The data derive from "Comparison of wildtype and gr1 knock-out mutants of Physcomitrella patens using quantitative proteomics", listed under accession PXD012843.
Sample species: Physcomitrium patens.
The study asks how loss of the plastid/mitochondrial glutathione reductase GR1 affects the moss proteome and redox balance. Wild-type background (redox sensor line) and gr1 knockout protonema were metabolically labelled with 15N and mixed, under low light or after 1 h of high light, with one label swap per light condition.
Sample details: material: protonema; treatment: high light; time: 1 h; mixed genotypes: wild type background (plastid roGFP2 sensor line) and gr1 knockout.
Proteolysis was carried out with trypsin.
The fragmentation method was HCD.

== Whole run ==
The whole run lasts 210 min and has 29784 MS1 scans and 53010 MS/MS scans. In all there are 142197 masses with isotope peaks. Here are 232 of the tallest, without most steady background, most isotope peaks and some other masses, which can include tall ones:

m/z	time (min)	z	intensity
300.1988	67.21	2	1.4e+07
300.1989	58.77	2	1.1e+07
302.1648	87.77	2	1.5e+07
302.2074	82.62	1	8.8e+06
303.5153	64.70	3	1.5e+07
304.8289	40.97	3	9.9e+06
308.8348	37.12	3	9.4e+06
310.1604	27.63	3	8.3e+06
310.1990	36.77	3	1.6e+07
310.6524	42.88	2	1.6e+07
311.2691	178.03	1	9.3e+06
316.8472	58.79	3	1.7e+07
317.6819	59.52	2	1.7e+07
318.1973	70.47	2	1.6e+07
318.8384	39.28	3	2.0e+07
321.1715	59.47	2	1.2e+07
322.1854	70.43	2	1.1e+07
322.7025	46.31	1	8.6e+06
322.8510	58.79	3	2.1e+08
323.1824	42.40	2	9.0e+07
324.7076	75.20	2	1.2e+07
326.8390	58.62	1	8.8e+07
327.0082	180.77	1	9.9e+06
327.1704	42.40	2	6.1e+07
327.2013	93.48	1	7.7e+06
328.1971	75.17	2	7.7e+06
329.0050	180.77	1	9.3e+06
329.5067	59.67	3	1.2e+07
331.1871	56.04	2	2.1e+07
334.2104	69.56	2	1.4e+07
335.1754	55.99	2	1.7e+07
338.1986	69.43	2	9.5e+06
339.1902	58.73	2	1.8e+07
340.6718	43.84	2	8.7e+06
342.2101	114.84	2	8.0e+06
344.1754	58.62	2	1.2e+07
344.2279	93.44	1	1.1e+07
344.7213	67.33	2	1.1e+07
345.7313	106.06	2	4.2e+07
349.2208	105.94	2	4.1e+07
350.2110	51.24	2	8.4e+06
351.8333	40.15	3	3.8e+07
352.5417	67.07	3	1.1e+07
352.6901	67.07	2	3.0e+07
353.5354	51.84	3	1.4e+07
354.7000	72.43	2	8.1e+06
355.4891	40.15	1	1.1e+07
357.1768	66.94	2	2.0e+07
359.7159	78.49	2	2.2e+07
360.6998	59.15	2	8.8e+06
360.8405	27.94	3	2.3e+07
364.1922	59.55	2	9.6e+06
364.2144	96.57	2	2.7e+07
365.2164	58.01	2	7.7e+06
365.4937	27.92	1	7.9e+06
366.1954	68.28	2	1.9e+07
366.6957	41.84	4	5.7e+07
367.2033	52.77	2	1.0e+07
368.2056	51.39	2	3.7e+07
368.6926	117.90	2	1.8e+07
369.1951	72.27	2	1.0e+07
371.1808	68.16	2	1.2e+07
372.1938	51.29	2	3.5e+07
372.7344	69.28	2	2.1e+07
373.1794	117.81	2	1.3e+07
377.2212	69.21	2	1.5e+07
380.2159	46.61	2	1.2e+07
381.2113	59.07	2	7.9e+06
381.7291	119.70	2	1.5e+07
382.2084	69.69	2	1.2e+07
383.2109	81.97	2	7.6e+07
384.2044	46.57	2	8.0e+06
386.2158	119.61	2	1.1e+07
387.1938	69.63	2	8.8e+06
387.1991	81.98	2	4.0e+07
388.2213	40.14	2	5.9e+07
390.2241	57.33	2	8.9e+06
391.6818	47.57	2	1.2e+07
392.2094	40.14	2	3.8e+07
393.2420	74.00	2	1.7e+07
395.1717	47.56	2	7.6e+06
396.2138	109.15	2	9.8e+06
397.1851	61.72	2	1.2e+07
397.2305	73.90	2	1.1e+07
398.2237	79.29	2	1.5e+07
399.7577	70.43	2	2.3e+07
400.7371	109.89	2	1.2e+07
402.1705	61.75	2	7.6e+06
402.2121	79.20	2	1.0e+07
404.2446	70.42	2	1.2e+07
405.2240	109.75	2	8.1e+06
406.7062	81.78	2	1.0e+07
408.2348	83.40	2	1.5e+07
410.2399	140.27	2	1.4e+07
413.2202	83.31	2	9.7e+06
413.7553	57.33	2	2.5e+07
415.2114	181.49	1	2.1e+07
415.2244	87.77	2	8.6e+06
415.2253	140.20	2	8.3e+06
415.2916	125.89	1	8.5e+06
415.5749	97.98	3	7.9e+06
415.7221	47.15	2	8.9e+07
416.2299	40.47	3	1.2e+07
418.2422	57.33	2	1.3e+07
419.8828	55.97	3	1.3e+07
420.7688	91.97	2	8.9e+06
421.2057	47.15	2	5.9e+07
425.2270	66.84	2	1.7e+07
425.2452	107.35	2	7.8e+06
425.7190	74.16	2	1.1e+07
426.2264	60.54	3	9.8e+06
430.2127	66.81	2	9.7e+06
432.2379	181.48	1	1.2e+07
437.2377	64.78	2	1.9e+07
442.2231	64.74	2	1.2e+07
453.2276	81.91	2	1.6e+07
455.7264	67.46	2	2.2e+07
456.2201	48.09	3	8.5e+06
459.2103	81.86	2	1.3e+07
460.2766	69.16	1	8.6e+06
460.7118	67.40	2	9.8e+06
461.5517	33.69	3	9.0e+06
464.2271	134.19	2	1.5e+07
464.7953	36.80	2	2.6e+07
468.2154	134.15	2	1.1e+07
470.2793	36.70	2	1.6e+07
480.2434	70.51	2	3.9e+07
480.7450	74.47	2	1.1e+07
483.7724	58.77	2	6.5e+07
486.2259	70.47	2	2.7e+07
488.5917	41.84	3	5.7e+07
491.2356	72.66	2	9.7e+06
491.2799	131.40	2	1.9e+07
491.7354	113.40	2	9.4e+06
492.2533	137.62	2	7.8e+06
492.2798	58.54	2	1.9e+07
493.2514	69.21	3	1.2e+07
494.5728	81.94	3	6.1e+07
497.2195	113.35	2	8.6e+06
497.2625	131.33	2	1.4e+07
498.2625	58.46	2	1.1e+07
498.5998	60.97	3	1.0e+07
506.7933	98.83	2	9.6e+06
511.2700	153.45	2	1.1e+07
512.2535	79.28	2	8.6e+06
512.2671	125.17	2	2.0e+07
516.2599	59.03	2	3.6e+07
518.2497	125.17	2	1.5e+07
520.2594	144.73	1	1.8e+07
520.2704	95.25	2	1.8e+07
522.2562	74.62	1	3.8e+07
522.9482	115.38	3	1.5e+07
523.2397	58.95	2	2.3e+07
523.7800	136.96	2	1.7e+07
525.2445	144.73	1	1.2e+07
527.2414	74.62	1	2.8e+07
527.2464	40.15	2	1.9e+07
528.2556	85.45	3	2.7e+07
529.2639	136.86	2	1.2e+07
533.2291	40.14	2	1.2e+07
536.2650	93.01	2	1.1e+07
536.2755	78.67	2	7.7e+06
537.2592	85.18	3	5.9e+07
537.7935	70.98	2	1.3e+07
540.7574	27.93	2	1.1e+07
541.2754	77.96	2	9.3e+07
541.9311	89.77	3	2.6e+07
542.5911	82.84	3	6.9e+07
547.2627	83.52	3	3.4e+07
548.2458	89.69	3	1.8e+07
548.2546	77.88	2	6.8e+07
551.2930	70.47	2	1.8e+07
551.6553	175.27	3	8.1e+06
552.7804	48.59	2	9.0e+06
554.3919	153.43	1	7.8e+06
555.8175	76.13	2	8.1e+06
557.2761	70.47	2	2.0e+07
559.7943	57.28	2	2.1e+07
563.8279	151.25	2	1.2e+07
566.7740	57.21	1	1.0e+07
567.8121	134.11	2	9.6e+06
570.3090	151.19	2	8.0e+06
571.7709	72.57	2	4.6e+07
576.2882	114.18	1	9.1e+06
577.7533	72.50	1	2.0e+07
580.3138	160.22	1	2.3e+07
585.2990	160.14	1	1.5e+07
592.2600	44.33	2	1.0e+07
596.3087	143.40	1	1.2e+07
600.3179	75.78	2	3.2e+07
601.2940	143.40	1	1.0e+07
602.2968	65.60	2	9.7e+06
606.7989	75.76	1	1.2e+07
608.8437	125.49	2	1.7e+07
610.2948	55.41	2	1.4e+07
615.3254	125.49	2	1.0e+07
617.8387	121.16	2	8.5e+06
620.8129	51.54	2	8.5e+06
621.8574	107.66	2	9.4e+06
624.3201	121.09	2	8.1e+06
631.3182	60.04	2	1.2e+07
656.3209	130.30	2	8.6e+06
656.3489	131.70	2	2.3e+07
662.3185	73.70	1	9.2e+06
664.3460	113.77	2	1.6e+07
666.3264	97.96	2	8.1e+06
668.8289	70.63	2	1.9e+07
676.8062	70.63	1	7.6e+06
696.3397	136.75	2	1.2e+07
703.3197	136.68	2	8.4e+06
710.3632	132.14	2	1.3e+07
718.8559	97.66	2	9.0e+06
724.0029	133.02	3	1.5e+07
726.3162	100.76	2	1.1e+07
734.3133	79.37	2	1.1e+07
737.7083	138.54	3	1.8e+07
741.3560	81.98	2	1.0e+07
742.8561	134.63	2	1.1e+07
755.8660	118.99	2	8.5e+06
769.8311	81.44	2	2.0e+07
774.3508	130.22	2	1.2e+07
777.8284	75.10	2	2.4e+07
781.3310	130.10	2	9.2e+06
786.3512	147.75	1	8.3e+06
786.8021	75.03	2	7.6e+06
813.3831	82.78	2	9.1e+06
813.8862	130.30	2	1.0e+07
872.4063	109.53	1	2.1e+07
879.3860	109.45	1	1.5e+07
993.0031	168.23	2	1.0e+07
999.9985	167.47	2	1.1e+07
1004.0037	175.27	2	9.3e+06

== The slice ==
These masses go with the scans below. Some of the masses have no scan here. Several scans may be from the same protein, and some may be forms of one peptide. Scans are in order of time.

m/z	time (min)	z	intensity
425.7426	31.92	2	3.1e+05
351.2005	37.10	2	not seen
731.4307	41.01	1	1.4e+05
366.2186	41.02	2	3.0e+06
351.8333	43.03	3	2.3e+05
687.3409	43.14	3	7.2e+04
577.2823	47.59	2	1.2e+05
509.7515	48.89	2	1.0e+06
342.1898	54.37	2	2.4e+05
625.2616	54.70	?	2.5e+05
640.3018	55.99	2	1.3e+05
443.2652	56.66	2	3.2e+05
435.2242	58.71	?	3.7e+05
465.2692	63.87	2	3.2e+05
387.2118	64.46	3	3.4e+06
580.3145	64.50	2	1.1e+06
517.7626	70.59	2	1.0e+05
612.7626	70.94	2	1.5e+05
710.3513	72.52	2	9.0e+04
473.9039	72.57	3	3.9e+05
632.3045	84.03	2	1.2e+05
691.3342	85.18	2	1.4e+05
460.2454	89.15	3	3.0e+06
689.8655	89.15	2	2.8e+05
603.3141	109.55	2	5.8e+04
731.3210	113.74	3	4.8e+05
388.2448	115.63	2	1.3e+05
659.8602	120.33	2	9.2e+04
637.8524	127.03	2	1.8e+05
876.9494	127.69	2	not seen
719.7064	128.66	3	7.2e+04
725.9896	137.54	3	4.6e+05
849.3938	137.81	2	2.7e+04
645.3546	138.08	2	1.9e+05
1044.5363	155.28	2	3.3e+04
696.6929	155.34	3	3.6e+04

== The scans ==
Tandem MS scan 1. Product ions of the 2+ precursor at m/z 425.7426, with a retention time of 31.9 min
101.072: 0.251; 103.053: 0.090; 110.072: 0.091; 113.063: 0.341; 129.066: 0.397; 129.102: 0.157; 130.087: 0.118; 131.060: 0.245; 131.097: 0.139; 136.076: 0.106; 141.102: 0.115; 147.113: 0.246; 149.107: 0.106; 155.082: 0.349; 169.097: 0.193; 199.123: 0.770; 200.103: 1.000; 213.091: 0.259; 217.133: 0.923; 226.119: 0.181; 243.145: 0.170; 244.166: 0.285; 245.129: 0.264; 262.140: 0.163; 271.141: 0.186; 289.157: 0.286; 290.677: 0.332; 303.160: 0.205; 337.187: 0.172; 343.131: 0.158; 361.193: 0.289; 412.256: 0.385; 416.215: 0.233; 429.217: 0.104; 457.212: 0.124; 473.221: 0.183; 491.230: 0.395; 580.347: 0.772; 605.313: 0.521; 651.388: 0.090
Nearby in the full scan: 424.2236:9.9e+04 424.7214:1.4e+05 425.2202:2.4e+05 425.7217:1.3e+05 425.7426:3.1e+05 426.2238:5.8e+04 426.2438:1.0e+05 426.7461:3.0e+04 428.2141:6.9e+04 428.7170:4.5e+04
Best candidate: GAAAPAPAPK
Conf.: 99%
Peaks accounted for:
* 101.072 = a2+
* 129.066 = b2+
* 129.102 = y1-H2O+
* 130.087 = y1-NH3+
* 147.113 = y1+
* 200.103 = b3+
* 243.145 = a4+
* 244.166 = y2+
* 271.141 = b4+
* 290.677 = y6++
* 337.187 = int(APAP)
* 412.256 = y4+
* 580.347 = y6+
* 651.388 = y7+

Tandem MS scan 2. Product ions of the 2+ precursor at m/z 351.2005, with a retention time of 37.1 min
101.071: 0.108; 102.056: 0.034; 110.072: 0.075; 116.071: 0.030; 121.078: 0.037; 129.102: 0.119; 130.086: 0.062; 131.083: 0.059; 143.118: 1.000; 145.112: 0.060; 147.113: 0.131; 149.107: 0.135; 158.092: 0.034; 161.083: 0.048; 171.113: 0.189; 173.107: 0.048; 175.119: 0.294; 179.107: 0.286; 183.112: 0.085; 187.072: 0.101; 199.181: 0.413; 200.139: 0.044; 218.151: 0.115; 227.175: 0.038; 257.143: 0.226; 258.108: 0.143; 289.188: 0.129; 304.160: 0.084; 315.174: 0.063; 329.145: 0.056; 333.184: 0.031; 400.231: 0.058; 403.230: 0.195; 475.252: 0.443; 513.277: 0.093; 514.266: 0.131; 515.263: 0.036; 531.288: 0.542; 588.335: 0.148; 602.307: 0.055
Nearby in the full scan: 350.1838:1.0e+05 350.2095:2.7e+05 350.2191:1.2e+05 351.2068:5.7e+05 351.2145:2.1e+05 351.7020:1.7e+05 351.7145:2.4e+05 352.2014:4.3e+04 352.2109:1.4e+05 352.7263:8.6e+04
Best candidate: GIQNAAK
Conf.: 95%
Peaks accounted for:
* 101.071 = Q immonium
* 129.102 = y1-H2O+
* 130.086 = y1-NH3+
* 143.118 = a2+
* 147.113 = y1+
* 171.113 = b2+
* 200.139 = y2-H2O+
* 218.151 = y2+
* 289.188 = y3+
* 403.230 = y4+
* 514.266 = y5-NH3+
* 531.288 = y5+

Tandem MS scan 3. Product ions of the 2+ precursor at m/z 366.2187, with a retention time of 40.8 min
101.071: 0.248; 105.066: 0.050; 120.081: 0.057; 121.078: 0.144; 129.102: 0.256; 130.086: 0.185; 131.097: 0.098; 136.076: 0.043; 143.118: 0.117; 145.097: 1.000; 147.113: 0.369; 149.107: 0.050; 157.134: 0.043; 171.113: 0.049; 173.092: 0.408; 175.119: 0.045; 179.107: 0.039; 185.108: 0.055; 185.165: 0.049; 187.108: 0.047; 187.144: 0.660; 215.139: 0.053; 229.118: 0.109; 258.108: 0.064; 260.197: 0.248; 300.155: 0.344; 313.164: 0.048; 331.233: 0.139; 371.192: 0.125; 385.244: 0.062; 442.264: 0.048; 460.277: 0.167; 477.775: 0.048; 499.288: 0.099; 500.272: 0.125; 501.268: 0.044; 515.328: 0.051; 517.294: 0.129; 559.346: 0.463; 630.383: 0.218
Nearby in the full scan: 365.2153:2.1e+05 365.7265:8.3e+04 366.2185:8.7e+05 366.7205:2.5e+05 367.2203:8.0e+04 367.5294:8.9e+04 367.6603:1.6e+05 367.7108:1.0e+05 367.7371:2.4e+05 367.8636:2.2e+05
Best candidate: TAVEAIK
Conf.: 98%
Peaks accounted for:
* 129.102 = y1-H2O+
* 130.086 = y1-NH3+
* 143.118 = int(AV-CO)
* 145.097 = a2+
* 147.113 = y1+
* 171.113 = int(AV)
* 173.092 = b2+
* 229.118 = int(VE)
* 260.197 = y2+
* 300.155 = int(AVE)
* 331.233 = y3+
* 371.192 = int(AVEA)
* 442.264 = y4-H2O+
* 460.277 = y4+
* 559.346 = y5+
* 630.383 = y6+

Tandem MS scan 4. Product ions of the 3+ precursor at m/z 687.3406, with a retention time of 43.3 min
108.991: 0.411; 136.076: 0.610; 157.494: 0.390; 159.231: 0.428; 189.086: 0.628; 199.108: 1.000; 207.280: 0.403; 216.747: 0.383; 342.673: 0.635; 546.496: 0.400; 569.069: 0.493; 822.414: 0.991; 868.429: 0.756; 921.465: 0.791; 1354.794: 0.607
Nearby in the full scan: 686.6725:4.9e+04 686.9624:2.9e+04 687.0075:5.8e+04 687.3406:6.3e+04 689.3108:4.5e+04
Best candidate: SEPTPSKPGHATPSPPSGGNR picked at isotope +2
Conf.: 60%
Alternative assignments: something else (40%)
Peaks accounted for:
* 189.086 = a2+
* 199.108 = int(PT)
* 342.673 = y7++
* 822.414 = y17++
* 868.429 = y9+
* 921.465 = y19++

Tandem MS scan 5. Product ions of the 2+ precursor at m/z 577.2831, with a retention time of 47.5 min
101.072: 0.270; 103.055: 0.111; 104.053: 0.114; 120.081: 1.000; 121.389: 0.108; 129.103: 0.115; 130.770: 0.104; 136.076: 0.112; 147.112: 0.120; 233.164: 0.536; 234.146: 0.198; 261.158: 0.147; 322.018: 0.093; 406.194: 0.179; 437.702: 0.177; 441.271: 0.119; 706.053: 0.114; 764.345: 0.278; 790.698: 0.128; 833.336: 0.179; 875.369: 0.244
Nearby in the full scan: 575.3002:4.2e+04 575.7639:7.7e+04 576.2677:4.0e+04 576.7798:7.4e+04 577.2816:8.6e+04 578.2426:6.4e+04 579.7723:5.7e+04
Best candidate: FLQTEQGDSK picked at isotope +1
Conf.: 99%
Peaks accounted for:
* 101.072 = Q immonium
* 120.081 = F immonium
* 129.103 = y1-H2O+
* 147.112 = y1+
* 233.164 = a2+
* 234.146 = y2+
* 261.158 = b2+
* 406.194 = y4+
* 437.702 = y8-H2O++
* 764.345 = y7+
* 875.369 = y8-NH3+

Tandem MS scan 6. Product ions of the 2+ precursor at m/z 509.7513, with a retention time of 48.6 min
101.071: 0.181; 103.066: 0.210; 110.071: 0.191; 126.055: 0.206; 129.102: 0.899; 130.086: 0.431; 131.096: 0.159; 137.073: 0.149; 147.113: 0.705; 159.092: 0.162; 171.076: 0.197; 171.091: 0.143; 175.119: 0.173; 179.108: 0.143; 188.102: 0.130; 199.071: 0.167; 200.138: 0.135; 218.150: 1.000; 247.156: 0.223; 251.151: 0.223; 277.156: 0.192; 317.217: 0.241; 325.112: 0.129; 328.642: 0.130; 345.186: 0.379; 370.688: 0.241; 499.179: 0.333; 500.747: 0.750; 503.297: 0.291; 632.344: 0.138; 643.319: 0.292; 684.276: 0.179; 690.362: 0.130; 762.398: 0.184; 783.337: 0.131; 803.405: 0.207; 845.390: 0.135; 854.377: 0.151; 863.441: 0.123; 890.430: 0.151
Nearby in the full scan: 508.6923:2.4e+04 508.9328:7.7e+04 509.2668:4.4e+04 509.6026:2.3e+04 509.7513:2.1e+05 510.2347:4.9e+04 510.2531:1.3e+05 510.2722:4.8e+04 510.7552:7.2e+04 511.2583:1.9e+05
Best candidate: QSGNEWVAK
Conf.: 99%
Peaks accounted for:
* 101.071 = a1+
* 129.102 = y1-H2O+
* 130.086 = y1-NH3+
* 147.113 = y1+
* 159.092 = W immonium
* 188.102 = a2+
* 199.071 = b2-NH3+
* 200.138 = y2-H2O+
* 218.150 = y2+
* 317.217 = y3+
* 499.179 = b5-NH3+
* 500.747 = precursor-H2O++
* 503.297 = y4+
* 632.344 = y5+
* 684.276 = b6-H2O+
* 783.337 = b7-H2O+
* 803.405 = y7+
* 854.377 = b8-H2O+
* 890.430 = y8+

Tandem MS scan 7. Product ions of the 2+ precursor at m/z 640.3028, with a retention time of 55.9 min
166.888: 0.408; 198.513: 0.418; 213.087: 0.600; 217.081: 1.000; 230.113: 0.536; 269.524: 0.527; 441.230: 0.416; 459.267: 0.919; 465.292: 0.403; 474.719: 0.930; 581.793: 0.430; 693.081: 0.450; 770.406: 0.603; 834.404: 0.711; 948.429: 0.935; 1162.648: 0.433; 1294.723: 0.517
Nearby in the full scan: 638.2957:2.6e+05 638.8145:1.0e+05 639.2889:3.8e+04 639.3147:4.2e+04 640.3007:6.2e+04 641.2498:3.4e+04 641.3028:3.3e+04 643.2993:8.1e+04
Best candidate: SETQDM[Oxidation]IGQVR
Conf.: 90%
Peaks accounted for:
* 217.081 = b2+
* 459.267 = y4+
* 834.404 = y7+

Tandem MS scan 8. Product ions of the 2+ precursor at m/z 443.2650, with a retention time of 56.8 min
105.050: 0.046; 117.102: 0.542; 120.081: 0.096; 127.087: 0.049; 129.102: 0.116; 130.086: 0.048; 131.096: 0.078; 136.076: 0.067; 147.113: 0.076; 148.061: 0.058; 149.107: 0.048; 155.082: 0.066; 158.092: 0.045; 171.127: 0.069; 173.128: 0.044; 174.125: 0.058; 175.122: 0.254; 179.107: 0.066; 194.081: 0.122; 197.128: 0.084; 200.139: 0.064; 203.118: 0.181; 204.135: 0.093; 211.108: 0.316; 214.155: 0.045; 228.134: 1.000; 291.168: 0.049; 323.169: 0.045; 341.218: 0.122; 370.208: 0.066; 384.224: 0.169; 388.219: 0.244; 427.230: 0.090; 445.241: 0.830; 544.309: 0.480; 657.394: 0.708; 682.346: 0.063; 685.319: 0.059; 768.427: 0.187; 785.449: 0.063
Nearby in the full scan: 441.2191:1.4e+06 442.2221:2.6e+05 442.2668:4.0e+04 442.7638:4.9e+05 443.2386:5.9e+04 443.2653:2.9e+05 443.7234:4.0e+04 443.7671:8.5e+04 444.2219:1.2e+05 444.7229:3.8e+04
Best candidate: VQIVGPSGK picked at isotope +1
Conf.: 99%
Peaks accounted for:
* 127.087 = int(GP-CO)
* 129.102 = y1-H2O+
* 130.086 = y1-NH3+
* 147.113 = y1+
* 155.082 = int(GP)
* 200.139 = a2+
* 204.135 = y2+
* 211.108 = b2-NH3+
* 228.134 = b2+
* 291.168 = y3+
* 341.218 = b3+
* 370.208 = y4-H2O+
* 384.224 = y8-H2O++
* 388.219 = y4+
* 427.230 = y5-H2O+
* 445.241 = y5+
* 544.309 = y6+
* 657.394 = y7+
* 768.427 = y8-NH3+
* 785.449 = y8+

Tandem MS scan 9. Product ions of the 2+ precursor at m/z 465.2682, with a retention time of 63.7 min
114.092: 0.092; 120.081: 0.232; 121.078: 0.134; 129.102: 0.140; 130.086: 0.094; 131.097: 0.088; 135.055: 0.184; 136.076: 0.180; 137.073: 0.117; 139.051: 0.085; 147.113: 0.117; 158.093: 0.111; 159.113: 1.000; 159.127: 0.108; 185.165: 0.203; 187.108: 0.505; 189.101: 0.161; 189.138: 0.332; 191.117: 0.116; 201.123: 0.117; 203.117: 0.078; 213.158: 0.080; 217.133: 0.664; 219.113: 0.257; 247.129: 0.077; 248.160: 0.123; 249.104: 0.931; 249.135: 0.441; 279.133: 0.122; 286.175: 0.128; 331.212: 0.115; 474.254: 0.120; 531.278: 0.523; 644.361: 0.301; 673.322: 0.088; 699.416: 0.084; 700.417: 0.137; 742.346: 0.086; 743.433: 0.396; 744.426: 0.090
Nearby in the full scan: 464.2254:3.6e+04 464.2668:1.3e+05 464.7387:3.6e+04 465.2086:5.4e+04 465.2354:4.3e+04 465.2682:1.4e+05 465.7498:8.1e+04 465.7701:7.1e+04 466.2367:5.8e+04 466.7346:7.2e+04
Best candidate: SVVIGPETK
Conf.: 99%
Peaks accounted for:
* 129.102 = y1-H2O+
* 130.086 = y1-NH3+
* 147.113 = y1+
* 159.113 = a2+
* 187.108 = b2+
* 248.160 = y2+
* 286.175 = b3+
* 474.254 = y4+
* 531.278 = y5+
* 644.361 = y6+
* 743.433 = y7+

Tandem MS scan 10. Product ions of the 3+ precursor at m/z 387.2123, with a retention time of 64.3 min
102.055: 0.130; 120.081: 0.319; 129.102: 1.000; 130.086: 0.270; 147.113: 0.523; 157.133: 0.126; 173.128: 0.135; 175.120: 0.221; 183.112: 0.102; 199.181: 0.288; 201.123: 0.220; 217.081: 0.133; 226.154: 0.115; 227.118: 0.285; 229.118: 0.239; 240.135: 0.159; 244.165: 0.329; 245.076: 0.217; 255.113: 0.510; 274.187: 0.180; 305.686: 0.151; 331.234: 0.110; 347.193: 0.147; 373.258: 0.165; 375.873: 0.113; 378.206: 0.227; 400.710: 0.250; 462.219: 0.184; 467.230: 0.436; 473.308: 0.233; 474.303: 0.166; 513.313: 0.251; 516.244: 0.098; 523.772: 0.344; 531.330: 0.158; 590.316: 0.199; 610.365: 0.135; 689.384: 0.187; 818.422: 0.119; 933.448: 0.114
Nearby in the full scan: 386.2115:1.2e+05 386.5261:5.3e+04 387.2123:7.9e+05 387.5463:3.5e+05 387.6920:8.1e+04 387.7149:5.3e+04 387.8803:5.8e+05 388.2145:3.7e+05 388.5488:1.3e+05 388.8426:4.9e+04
Best candidate: ILDEVKDAEK
Conf.: 99%
Peaks accounted for:
* 102.055 = E immonium
* 129.102 = y1-H2O+
* 130.086 = y1-NH3+
* 147.113 = y1+
* 199.181 = a2+
* 347.193 = y3+
* 400.710 = y7-H2O++
* 462.219 = y4+
* 467.230 = y8++
* 523.772 = y9++
* 590.316 = y5+
* 689.384 = y6+
* 818.422 = y7+
* 933.448 = y8+

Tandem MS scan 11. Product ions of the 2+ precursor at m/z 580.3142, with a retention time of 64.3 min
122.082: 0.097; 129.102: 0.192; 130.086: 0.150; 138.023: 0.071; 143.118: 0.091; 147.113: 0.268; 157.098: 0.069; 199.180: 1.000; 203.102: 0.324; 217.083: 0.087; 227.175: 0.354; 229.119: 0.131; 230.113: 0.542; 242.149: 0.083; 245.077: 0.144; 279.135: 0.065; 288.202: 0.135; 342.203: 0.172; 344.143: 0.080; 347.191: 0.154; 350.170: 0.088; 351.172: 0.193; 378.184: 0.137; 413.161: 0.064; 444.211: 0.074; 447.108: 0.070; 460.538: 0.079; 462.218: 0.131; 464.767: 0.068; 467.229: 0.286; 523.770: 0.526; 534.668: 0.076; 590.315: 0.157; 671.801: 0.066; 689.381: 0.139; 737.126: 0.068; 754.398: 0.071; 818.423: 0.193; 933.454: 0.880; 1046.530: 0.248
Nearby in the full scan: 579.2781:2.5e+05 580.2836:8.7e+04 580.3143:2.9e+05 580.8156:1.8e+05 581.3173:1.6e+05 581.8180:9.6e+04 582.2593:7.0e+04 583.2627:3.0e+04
The same neutral mass as scan 10, at another charge and at about the same time. Recurring here: scan 10's y3+, y4+, y5+, y6+, y7+, y8+, y8++ and y9++.
Best candidate: ILDEVKDAEK
Conf.: 99%
Peaks accounted for:
* 129.102 = y1-H2O+
* 130.086 = y1-NH3+
* 147.113 = y1+
* 199.180 = a2+
* 217.083 = int(DE-CO)
* 227.175 = b2+
* 229.119 = int(LD)
* 245.077 = int(DE)
* 342.203 = b3+
* 344.143 = int(DEV)
* 347.191 = y3+
* 444.211 = y4-H2O+
* 462.218 = y4+
* 467.229 = y8++
* 523.770 = y9++
* 590.315 = y5+
* 689.381 = y6+
* 818.423 = y7+
* 933.454 = y8+
* 1046.530 = y9+

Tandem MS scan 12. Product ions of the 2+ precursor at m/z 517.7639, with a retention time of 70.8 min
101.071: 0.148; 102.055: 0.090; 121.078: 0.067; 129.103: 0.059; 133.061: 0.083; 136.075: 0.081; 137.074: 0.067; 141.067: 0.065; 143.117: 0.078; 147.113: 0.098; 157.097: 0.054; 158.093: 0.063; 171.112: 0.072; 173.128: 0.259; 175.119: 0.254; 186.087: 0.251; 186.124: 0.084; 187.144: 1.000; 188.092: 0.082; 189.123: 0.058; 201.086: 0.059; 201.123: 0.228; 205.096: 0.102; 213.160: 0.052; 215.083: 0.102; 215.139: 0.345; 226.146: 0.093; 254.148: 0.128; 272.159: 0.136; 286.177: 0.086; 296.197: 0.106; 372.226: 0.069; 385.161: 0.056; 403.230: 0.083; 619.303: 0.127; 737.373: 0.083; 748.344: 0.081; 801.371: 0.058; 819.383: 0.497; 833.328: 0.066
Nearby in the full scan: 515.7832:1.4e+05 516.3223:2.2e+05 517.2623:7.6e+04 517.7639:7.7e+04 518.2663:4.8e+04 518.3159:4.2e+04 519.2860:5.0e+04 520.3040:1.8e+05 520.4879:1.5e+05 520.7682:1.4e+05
Best candidate: TLAETDLDR picked at isotope +1
Conf.: 99%
Peaks accounted for:
* 102.055 = E immonium
* 158.093 = y1-NH3+
* 175.119 = y1+
* 187.144 = a2+
* 201.086 = int(AE)
* 215.139 = b2+
* 286.177 = b3+
* 403.230 = y3+
* 619.303 = y5+
* 748.344 = y6+
* 801.371 = y7-H2O+
* 819.383 = y7+

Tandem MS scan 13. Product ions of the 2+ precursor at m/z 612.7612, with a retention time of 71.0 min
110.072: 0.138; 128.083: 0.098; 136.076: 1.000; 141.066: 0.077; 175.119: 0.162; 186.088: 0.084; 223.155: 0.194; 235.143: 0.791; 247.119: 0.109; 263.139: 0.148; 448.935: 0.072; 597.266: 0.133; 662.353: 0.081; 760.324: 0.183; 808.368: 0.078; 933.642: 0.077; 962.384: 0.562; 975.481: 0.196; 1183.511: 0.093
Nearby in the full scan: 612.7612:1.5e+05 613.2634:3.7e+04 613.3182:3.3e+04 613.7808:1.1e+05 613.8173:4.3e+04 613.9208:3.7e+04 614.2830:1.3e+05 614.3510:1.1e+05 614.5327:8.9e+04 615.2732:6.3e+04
Best candidate: YVSDYGYSDR
Conf.: 85%
Alternative assignments: something else (15%)
Peaks accounted for:
* 136.076 = Y immonium
* 175.119 = y1+
* 235.143 = a2+
* 263.139 = b2+
* 597.266 = y5+
* 760.324 = y6+
* 962.384 = y8+

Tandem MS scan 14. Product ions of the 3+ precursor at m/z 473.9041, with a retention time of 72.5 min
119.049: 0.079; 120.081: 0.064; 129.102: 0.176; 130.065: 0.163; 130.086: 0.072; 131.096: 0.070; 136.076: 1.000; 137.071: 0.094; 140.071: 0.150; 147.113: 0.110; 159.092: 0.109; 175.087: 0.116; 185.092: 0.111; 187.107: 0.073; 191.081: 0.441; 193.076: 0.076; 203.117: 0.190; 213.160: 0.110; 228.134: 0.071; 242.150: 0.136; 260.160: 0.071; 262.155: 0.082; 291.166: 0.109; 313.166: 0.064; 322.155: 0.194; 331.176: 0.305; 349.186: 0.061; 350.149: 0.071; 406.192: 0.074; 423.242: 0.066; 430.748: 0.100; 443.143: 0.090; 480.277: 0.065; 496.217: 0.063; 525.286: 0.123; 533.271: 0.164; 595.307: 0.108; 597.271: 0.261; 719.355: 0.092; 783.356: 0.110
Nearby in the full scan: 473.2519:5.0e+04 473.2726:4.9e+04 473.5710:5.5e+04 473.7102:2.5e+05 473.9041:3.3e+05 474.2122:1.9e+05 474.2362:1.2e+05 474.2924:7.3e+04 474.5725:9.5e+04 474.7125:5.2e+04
Best candidate: ETDDVLNKVDSGK
Conf.: 90%
Peaks accounted for:
* 129.102 = y1-H2O+
* 130.086 = y1-NH3+
* 147.113 = y1+
* 187.107 = y2-NH3+
* 291.166 = y3+
* 406.192 = y4+
* 430.748 = y8++
* 443.143 = b4-H2O+
* 480.277 = y9++
* 595.307 = y11++

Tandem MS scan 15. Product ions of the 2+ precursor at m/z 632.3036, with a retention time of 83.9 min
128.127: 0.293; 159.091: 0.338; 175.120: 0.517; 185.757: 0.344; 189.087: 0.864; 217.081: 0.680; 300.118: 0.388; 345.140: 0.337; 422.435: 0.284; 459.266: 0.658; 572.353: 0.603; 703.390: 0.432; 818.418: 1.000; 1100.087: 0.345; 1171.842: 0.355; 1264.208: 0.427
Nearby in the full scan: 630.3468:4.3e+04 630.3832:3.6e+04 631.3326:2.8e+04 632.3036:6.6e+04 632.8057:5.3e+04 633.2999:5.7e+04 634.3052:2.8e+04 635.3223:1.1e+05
Compared with scan 7, the neutral mass is about 16.00 Da lighter. Recurring here: scan 7's b2+ and y4+. Shifted by that mass: scan 7's y7+ to 818.418.
Best candidate: SETQDMIGQVR
Conf.: 99%
Peaks accounted for:
* 175.120 = y1+
* 189.087 = a2+
* 217.081 = b2+
* 300.118 = b3-H2O+
* 345.140 = int(TQD)
* 459.266 = y4+
* 572.353 = y5+
* 703.390 = y6+
* 818.418 = y7+

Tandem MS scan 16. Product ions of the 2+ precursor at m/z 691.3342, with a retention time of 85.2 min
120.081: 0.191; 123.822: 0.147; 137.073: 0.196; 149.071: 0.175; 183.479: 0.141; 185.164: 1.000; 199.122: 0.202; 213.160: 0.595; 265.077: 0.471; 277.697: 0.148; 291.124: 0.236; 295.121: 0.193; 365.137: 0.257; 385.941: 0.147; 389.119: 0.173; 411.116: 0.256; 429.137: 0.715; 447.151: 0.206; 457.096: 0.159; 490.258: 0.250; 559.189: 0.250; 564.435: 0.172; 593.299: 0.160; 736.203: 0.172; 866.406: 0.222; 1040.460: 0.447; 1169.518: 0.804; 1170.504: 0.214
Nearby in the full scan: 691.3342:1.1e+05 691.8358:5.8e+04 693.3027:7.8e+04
Best candidate: IVESSFNDSEVR
Conf.: 90%
Peaks accounted for:
* 120.081 = F immonium
* 185.164 = a2+
* 213.160 = b2+
* 490.258 = y4+
* 866.406 = y7+
* 1040.460 = y9+
* 1169.518 = y10+

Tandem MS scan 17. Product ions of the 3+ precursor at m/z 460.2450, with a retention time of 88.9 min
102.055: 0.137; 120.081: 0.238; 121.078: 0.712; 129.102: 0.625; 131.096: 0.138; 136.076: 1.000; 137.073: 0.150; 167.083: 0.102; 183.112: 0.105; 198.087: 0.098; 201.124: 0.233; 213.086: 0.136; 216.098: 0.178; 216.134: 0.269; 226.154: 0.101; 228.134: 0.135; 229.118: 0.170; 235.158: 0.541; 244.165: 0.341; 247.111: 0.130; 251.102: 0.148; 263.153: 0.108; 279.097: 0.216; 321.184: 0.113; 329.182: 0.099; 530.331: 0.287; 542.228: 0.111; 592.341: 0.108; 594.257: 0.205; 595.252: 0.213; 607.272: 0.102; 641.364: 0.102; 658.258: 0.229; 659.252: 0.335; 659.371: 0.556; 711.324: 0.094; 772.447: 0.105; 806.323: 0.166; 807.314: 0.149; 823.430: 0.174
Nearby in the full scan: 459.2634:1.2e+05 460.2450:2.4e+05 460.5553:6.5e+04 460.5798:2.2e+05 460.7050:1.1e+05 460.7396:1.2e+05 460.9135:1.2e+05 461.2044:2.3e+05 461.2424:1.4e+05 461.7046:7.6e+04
Best candidate: YDLNTIEASKPK
Conf.: 90%
Peaks accounted for:
* 102.055 = E immonium
* 129.102 = y1-H2O+
* 136.076 = Y immonium
* 226.154 = y2-H2O+
* 244.165 = y2+
* 251.102 = a2+
* 279.097 = b2+
* 321.184 = y6-H2O++
* 329.182 = int(LNT)
* 530.331 = y5+
* 607.272 = b5+
* 641.364 = y6-H2O+
* 659.371 = y6+

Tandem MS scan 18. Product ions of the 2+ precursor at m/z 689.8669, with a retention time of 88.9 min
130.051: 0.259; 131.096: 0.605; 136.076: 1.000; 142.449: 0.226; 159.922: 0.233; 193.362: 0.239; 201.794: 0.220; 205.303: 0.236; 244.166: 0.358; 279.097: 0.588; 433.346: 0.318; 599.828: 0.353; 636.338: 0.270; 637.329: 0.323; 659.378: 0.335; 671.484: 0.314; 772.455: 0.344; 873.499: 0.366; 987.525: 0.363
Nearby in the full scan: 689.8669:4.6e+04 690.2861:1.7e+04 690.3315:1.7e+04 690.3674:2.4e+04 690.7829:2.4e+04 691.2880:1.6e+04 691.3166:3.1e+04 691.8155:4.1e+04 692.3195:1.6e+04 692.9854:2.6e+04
Same neutral mass as scan 17, at another charge and at about the same time. Recurring here: scan 17's b2+, y2+ and y6+.
Best candidate: YDLNTIEASKPK
Conf.: 90%
Peaks accounted for:
* 136.076 = Y immonium
* 244.166 = y2+
* 279.097 = b2+
* 659.378 = y6+
* 772.455 = y7+
* 873.499 = y8+

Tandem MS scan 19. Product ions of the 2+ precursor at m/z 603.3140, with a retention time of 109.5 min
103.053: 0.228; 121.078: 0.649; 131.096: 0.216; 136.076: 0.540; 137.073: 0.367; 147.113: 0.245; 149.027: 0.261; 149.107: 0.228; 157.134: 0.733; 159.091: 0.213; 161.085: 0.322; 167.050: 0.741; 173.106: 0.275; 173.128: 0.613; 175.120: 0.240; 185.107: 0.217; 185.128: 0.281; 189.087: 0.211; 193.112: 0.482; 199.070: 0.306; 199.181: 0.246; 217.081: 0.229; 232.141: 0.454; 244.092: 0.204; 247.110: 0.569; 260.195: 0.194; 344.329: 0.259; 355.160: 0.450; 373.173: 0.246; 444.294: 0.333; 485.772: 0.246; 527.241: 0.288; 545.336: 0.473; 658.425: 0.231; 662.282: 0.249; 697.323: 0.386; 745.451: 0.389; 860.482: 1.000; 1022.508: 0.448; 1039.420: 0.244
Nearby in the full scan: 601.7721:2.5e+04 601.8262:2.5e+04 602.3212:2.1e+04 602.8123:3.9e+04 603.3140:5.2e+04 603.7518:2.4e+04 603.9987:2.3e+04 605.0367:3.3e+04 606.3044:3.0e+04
Best candidate: DTQDSLTVIGR picked at isotope +1
Conf.: 99%
Peaks accounted for:
* 175.120 = y1+
* 189.087 = a2+
* 199.070 = b2-H2O+
* 217.081 = b2+
* 232.141 = y2+
* 444.294 = y4+
* 485.772 = y9-H2O++
* 545.336 = y5+
* 658.425 = y6+
* 745.451 = y7+
* 860.482 = y8+

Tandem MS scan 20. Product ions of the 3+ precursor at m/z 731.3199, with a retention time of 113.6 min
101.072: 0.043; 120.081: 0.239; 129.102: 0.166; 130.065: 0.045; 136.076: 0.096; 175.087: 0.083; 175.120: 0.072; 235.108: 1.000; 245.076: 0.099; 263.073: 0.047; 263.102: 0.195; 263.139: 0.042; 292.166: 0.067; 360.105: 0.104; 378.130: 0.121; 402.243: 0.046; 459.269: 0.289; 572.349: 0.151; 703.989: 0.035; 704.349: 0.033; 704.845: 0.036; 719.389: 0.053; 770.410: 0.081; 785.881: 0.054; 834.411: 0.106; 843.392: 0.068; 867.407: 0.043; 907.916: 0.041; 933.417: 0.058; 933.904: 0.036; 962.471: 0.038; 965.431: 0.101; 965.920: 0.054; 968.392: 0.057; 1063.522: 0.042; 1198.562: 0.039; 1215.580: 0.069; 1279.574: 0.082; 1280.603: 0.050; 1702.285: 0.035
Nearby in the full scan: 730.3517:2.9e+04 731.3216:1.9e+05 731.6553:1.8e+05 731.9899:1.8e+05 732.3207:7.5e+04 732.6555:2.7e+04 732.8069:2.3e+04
Relative to scan 15, this peptide measures about 928.35 Da heavier. Shared peaks include scan 15's y1+, y4+ and y5+.
Best candidate: DFDEDYKSETQDM[Oxidation]IGQVR
Conf.: 99%
Peaks accounted for:
* 101.072 = Q immonium
* 120.081 = F immonium
* 136.076 = Y immonium
* 175.120 = y1+
* 235.108 = a2+
* 245.076 = int(DE)
* 263.102 = b2+
* 292.166 = int(YK)
* 360.105 = int(DED)
* 378.130 = b3+
* 402.243 = y3+
* 459.269 = y4+
* 572.349 = y5+
* 704.349 = y12++
* 704.845 = y12++ 13C
* 719.389 = y6+
* 785.881 = y13++
* 834.411 = y7+
* 843.392 = y14++
* 907.916 = y15++
* 962.471 = y8+
* 965.431 = y16++
* 1063.522 = y9+

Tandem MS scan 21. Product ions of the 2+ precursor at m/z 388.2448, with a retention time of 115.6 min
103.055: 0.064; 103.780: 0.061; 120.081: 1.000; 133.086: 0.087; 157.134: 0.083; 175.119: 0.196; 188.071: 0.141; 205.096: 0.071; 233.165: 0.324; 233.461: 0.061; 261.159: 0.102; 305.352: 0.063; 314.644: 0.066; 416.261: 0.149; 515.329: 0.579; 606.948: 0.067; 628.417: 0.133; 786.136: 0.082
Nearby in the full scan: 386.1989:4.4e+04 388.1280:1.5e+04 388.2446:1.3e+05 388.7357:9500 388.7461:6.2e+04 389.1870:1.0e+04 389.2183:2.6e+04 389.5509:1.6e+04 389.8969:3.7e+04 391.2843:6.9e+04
Best candidate: FLLLGGR
Conf.: 60%
Alternative assignments: something else (40%)
Peaks accounted for:
* 120.081 = F immonium
* 175.119 = y1+
* 233.165 = a2+
* 261.159 = b2+
* 515.329 = y5+
* 628.417 = y6+

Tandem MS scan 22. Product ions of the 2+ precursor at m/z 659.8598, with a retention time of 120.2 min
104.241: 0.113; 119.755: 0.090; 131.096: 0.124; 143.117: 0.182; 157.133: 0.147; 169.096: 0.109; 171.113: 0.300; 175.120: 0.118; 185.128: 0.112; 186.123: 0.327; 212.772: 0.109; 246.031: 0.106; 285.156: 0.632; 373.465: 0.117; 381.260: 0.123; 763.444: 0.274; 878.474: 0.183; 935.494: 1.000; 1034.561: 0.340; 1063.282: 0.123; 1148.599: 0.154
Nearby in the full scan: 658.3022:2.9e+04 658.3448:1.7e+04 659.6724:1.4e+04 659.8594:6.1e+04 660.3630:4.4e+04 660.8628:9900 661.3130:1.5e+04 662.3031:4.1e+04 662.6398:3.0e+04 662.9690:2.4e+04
Best candidate: VANVGDSGFVVVR
Conf.: 99%
Peaks accounted for:
* 143.117 = a2+
* 171.113 = b2+
* 175.120 = y1+
* 285.156 = b3+
* 763.444 = y7+
* 878.474 = y8+
* 935.494 = y9+
* 1034.561 = y10+
* 1148.599 = y11+

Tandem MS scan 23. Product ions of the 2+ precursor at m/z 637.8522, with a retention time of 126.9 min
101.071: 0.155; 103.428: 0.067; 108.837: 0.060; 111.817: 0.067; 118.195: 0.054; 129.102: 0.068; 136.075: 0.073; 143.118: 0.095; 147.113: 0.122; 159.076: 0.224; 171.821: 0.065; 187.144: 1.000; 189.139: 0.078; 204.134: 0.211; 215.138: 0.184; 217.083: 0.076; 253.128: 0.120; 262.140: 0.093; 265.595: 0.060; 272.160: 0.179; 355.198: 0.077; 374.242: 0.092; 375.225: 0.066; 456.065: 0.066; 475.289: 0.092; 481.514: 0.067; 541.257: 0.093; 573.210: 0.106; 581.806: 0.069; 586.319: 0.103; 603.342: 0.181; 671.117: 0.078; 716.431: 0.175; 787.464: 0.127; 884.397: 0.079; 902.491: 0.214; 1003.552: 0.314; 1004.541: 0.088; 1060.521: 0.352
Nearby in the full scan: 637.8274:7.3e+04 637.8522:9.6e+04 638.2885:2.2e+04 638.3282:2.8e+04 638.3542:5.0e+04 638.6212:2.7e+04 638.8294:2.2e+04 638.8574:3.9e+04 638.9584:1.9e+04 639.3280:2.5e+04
Best candidate: TGLTDAIQTGIGK
Conf.: 99%
Peaks accounted for:
* 101.071 = Q immonium
* 129.102 = y1-H2O+
* 147.113 = y1+
* 159.076 = b2+
* 187.144 = int(LT-CO)
* 204.134 = y2+
* 215.138 = int(LT)
* 217.083 = int(TD)
* 272.160 = b3+
* 355.198 = b4-H2O+
* 374.242 = y4+
* 475.289 = y5+
* 541.257 = b6-H2O+
* 586.319 = y6-NH3+
* 603.342 = y6+
* 716.431 = y7+
* 787.464 = y8+
* 902.491 = y9+
* 1003.552 = y10+

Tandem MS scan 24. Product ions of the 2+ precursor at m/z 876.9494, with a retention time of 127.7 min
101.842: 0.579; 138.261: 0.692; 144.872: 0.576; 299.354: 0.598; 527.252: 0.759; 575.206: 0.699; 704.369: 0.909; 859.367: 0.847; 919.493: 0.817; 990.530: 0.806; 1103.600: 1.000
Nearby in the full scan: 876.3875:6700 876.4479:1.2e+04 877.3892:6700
Best candidate: ADVEAYLASKPFPSEK picked at isotope +1
Conf.: 90%
Peaks accounted for:
* 704.369 = y6+
* 919.493 = y8+
* 990.530 = y9+
* 1103.600 = y10+

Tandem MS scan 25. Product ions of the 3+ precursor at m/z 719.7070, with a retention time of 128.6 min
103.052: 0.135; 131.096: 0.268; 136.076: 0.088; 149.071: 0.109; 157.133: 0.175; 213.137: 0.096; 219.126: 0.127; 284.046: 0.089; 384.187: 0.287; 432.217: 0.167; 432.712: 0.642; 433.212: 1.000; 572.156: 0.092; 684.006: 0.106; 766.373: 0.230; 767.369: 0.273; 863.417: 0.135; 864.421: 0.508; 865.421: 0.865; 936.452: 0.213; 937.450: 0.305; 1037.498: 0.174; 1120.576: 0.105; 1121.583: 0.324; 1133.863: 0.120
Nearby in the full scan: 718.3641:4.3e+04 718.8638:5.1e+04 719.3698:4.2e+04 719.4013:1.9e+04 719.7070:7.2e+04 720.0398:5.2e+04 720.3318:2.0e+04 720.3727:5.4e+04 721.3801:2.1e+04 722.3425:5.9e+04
Best candidate: unassigned

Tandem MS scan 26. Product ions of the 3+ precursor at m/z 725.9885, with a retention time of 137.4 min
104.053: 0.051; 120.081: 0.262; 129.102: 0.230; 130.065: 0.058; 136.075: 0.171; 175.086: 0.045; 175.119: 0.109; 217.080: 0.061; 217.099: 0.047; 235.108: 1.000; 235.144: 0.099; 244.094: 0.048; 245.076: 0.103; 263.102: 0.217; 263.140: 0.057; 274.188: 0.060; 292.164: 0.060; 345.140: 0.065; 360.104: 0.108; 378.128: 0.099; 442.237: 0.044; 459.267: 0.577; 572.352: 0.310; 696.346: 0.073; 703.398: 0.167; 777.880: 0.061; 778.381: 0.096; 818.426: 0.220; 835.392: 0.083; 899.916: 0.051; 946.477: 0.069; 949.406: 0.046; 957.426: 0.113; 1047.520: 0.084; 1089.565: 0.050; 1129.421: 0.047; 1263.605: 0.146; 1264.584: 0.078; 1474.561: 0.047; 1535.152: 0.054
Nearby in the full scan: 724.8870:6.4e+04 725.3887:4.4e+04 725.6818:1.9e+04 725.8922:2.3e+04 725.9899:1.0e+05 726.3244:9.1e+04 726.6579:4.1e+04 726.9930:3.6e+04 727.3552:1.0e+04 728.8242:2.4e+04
Compared with scan 20, this peptide measures about 15.99 Da lighter. Recurring here: scan 20's b2+, b3+, y1+, y4+ and y5+. Shifted by that mass, divided by the ion's charge: that scan's y6+ to 703.398, y7+ to 818.426, y8+ to 946.477, y9+ to 1047.520, y12++ to 696.346.
Best candidate: DFDEDYKSETQDMIGQVR
Conf.: 99%
Peaks accounted for:
* 104.053 = M immonium
* 120.081 = F immonium
* 136.075 = Y immonium
* 175.119 = y1+
* 217.080 = int(SE)
* 235.108 = a2+
* 244.094 = int(QD)
* 245.076 = int(DE)
* 263.102 = b2+
* 274.188 = y2+
* 292.164 = int(YK)
* 345.140 = int(TQD)
* 360.104 = int(DED)
* 378.128 = b3+
* 442.237 = y4-NH3+
* 459.267 = y4+
* 572.352 = y5+
* 696.346 = y12++
* 703.398 = y6+
* 777.880 = y13++
* 778.381 = y13++ 13C
* 818.426 = y7+
* 835.392 = y14++
* 899.916 = y15++
* 946.477 = y8+
* 957.426 = y16++
* 1047.520 = y9+
* 1129.421 = b9+
* 1263.605 = y11+

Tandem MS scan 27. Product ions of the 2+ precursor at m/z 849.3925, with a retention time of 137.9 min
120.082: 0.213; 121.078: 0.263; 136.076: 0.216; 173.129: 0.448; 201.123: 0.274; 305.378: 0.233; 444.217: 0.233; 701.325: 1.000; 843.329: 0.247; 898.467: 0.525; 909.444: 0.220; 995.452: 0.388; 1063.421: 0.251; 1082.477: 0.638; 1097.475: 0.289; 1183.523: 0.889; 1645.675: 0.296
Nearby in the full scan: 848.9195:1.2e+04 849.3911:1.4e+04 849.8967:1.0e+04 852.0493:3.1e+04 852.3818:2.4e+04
Best candidate: SLENATSFFPDEQGR
Conf.: 90%
Peaks accounted for:
* 120.082 = F immonium
* 173.129 = a2+
* 201.123 = b2+
* 444.217 = b4+
* 701.325 = y6+
* 995.452 = y8+
* 1082.477 = y9+
* 1183.523 = y10+

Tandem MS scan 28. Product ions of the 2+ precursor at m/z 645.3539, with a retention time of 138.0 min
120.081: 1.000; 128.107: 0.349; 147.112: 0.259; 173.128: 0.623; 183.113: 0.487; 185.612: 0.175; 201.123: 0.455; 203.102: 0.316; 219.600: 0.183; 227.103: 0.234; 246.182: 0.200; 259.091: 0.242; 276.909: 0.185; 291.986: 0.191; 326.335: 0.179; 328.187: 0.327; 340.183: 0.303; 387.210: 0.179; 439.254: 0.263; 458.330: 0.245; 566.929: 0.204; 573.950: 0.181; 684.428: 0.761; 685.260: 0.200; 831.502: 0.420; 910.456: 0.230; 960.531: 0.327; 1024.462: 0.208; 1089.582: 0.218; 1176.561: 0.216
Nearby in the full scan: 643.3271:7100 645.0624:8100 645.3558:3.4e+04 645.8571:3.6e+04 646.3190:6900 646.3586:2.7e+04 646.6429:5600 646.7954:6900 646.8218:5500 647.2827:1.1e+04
Best candidate: VTEEFPELVVK
Conf.: 99%
Peaks accounted for:
* 120.081 = F immonium
* 147.112 = y1+
* 173.128 = a2+
* 183.113 = b2-H2O+
* 201.123 = b2+
* 227.103 = int(PE)
* 246.182 = y2+
* 259.091 = int(EE)
* 340.183 = int(PEL)
* 439.254 = int(PELV)
* 458.330 = y4+
* 684.428 = y6+
* 831.502 = y7+
* 960.531 = y8+
* 1089.582 = y9+

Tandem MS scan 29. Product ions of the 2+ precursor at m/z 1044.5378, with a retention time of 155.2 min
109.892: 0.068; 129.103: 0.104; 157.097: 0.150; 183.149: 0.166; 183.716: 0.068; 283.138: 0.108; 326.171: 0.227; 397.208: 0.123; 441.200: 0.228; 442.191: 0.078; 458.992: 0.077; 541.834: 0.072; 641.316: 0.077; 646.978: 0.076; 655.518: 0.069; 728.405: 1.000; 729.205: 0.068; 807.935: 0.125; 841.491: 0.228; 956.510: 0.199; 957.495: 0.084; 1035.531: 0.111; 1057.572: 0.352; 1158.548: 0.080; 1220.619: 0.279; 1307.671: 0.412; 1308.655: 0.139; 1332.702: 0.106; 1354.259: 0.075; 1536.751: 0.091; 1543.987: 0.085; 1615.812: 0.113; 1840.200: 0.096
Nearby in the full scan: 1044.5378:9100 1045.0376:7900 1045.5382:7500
Best candidate: GVAPIDDLSYTDIPNTQIR
Conf.: 90%
Peaks accounted for:
* 129.103 = a2+
* 157.097 = b2+
* 326.171 = int(PID)
* 397.208 = int(APID)
* 441.200 = int(PIDD)
* 641.316 = int(PIDDLS)
* 728.405 = y6+
* 841.491 = y7+
* 956.510 = y8+
* 957.495 = y17-H2O++
* 1035.531 = precursor-H2O++
* 1057.572 = y9+
* 1220.619 = y10+
* 1307.671 = y11+

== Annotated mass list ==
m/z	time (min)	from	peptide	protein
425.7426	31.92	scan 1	GAAAPAPAPK	Thylakoid soluble phosphoprotein TSP9 (A0A7I3YYL0)
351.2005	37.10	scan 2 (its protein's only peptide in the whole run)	GIQNAAK	OBG-type G domain-containing protein (A0A2K1L7U3) (rests on one peptide)
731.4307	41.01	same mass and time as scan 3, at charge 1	TAVEAIK	Uncharacterized protein (A0A2K1KT03)
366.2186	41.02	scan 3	TAVEAIK	Uncharacterized protein (A0A2K1KT03)
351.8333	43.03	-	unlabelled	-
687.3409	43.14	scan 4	SEPTPSKPGHATPSPPSGGNR picked at isotope +2 (uncertain)	Acetyltransferase component of pyruvate dehydrogenase complex (A0A2K1K3I3), if the peptide is right
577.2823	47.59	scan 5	FLQTEQGDSK picked at isotope +1	PpPLC1
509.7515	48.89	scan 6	QSGNEWVAK	Uncharacterized protein (A0A2K1K4M2)
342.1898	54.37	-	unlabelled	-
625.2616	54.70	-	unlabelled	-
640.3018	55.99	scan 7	SETQDM[Oxidation]IGQVR	Uncharacterized protein (A0A2K1K4M2)
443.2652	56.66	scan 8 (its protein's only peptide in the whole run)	VQIVGPSGK picked at isotope +1	Ferredoxin--NADP reductase, chloroplastic (A0A2K1IXW5) (rests on one peptide)
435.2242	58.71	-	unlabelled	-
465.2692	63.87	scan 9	SVVIGPETK	Flavodoxin-like domain-containing protein (A9RQ00)
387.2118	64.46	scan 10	ILDEVKDAEK	Uncharacterized protein (A0A2K1K4M2)
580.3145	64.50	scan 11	ILDEVKDAEK	Uncharacterized protein (A0A2K1K4M2)
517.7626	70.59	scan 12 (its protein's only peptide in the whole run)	TLAETDLDR picked at isotope +1	TRUD domain-containing protein (A0A2K1J0E2) (rests on one peptide)
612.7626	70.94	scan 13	YVSDYGYSDR	Flavodoxin-like domain-containing protein (A9RQ00)
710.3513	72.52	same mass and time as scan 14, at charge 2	ETDDVLNKVDSGK	Thylakoid soluble phosphoprotein TSP9 (A0A7I3YYL0)
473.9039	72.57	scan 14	ETDDVLNKVDSGK	Thylakoid soluble phosphoprotein TSP9 (A0A7I3YYL0)
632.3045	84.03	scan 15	SETQDMIGQVR	Uncharacterized protein (A0A2K1K4M2)
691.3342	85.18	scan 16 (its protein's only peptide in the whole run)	IVESSFNDSEVR	TRUD domain-containing protein (A0A2K1J0E2) (rests on one peptide)
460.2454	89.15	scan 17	YDLNTIEASKPK	Uncharacterized protein (A0A2K1KT03)
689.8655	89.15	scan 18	YDLNTIEASKPK	Uncharacterized protein (A0A2K1KT03)
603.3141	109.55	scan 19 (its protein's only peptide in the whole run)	DTQDSLTVIGR picked at isotope +1	TRUD domain-containing protein (A0A2K1J0E2) (rests on one peptide)
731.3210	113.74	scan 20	DFDEDYKSETQDM[Oxidation]IGQVR	Uncharacterized protein (A0A2K1K4M2)
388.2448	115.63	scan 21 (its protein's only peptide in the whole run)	FLLLGGR (uncertain)	BING4 C-terminal domain-containing protein (A9S395), if the peptide is right (rests on one peptide)
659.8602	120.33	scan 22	VANVGDSGFVVVR	Protein phosphatase (A0A2K1ICB8)
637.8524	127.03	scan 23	TGLTDAIQTGIGK	accD
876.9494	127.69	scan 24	ADVEAYLASKPFPSEK picked at isotope +1	Acetyltransferase component of pyruvate dehydrogenase complex (A0A2K1K3I3)
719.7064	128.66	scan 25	unlabelled	-
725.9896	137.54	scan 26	DFDEDYKSETQDMIGQVR	Uncharacterized protein (A0A2K1K4M2)
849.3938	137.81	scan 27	SLENATSFFPDEQGR	Uncharacterized protein (A0A2K1JZT3)
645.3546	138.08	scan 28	VTEEFPELVVK	PpPLC1
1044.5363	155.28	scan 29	GVAPIDDLSYTDIPNTQIR	Acetyltransferase component of pyruvate dehydrogenase complex (A0A2K1K3I3)
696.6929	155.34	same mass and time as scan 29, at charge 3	GVAPIDDLSYTDIPNTQIR	Acetyltransferase component of pyruvate dehydrogenase complex (A0A2K1K3I3)

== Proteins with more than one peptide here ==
- Scans 1 and 14: 2 peptides of Thylakoid soluble phosphoprotein TSP9 (LOC112293990, A0A7I3YYL0). These scans cover residues 135-147 and 159-168 of its 178 residues.
- Scans 3, 17 and 18: 2 peptides of Uncharacterized protein (LOC112280626, A0A2K1KT03). These scans cover residues 128-134 and 161-172 of its 222 residues.
- Scans 5 and 28: 2 peptides of Phosphoinositide phospholipase C (PpPLC1, Q766D4). These scans cover residues 42-51 and 402-412 of its 634 residues.
- Scans 6, 7, 10, 11, 15, 20 and 26: 4 peptides of Uncharacterized protein (LOC112286755, A0A2K1K4M2). These scans cover residues 82-99, 120-128 and 172-181 of its 187 residues.
- Scans 9 and 13: 2 peptides of Flavodoxin-like domain-containing protein (LOC112284006, A9RQ00). These scans cover residues 91-99 and 344-353 of its 647 residues.
- Scans 12, 16 and 19: 3 peptides of TRUD domain-containing protein (LOC112295584, A0A2K1J0E2). These scans cover residues 311-321, 564-575 and 688-696 of its 764 residues.
- Scans 24 and 29: 2 peptides of Acetyltransferase component of pyruvate dehydrogenase complex (LOC112286355, A0A2K1K3I3). These scans cover residues 273-288 and 305-323 of its 549 residues. Scan 4 may belong here too.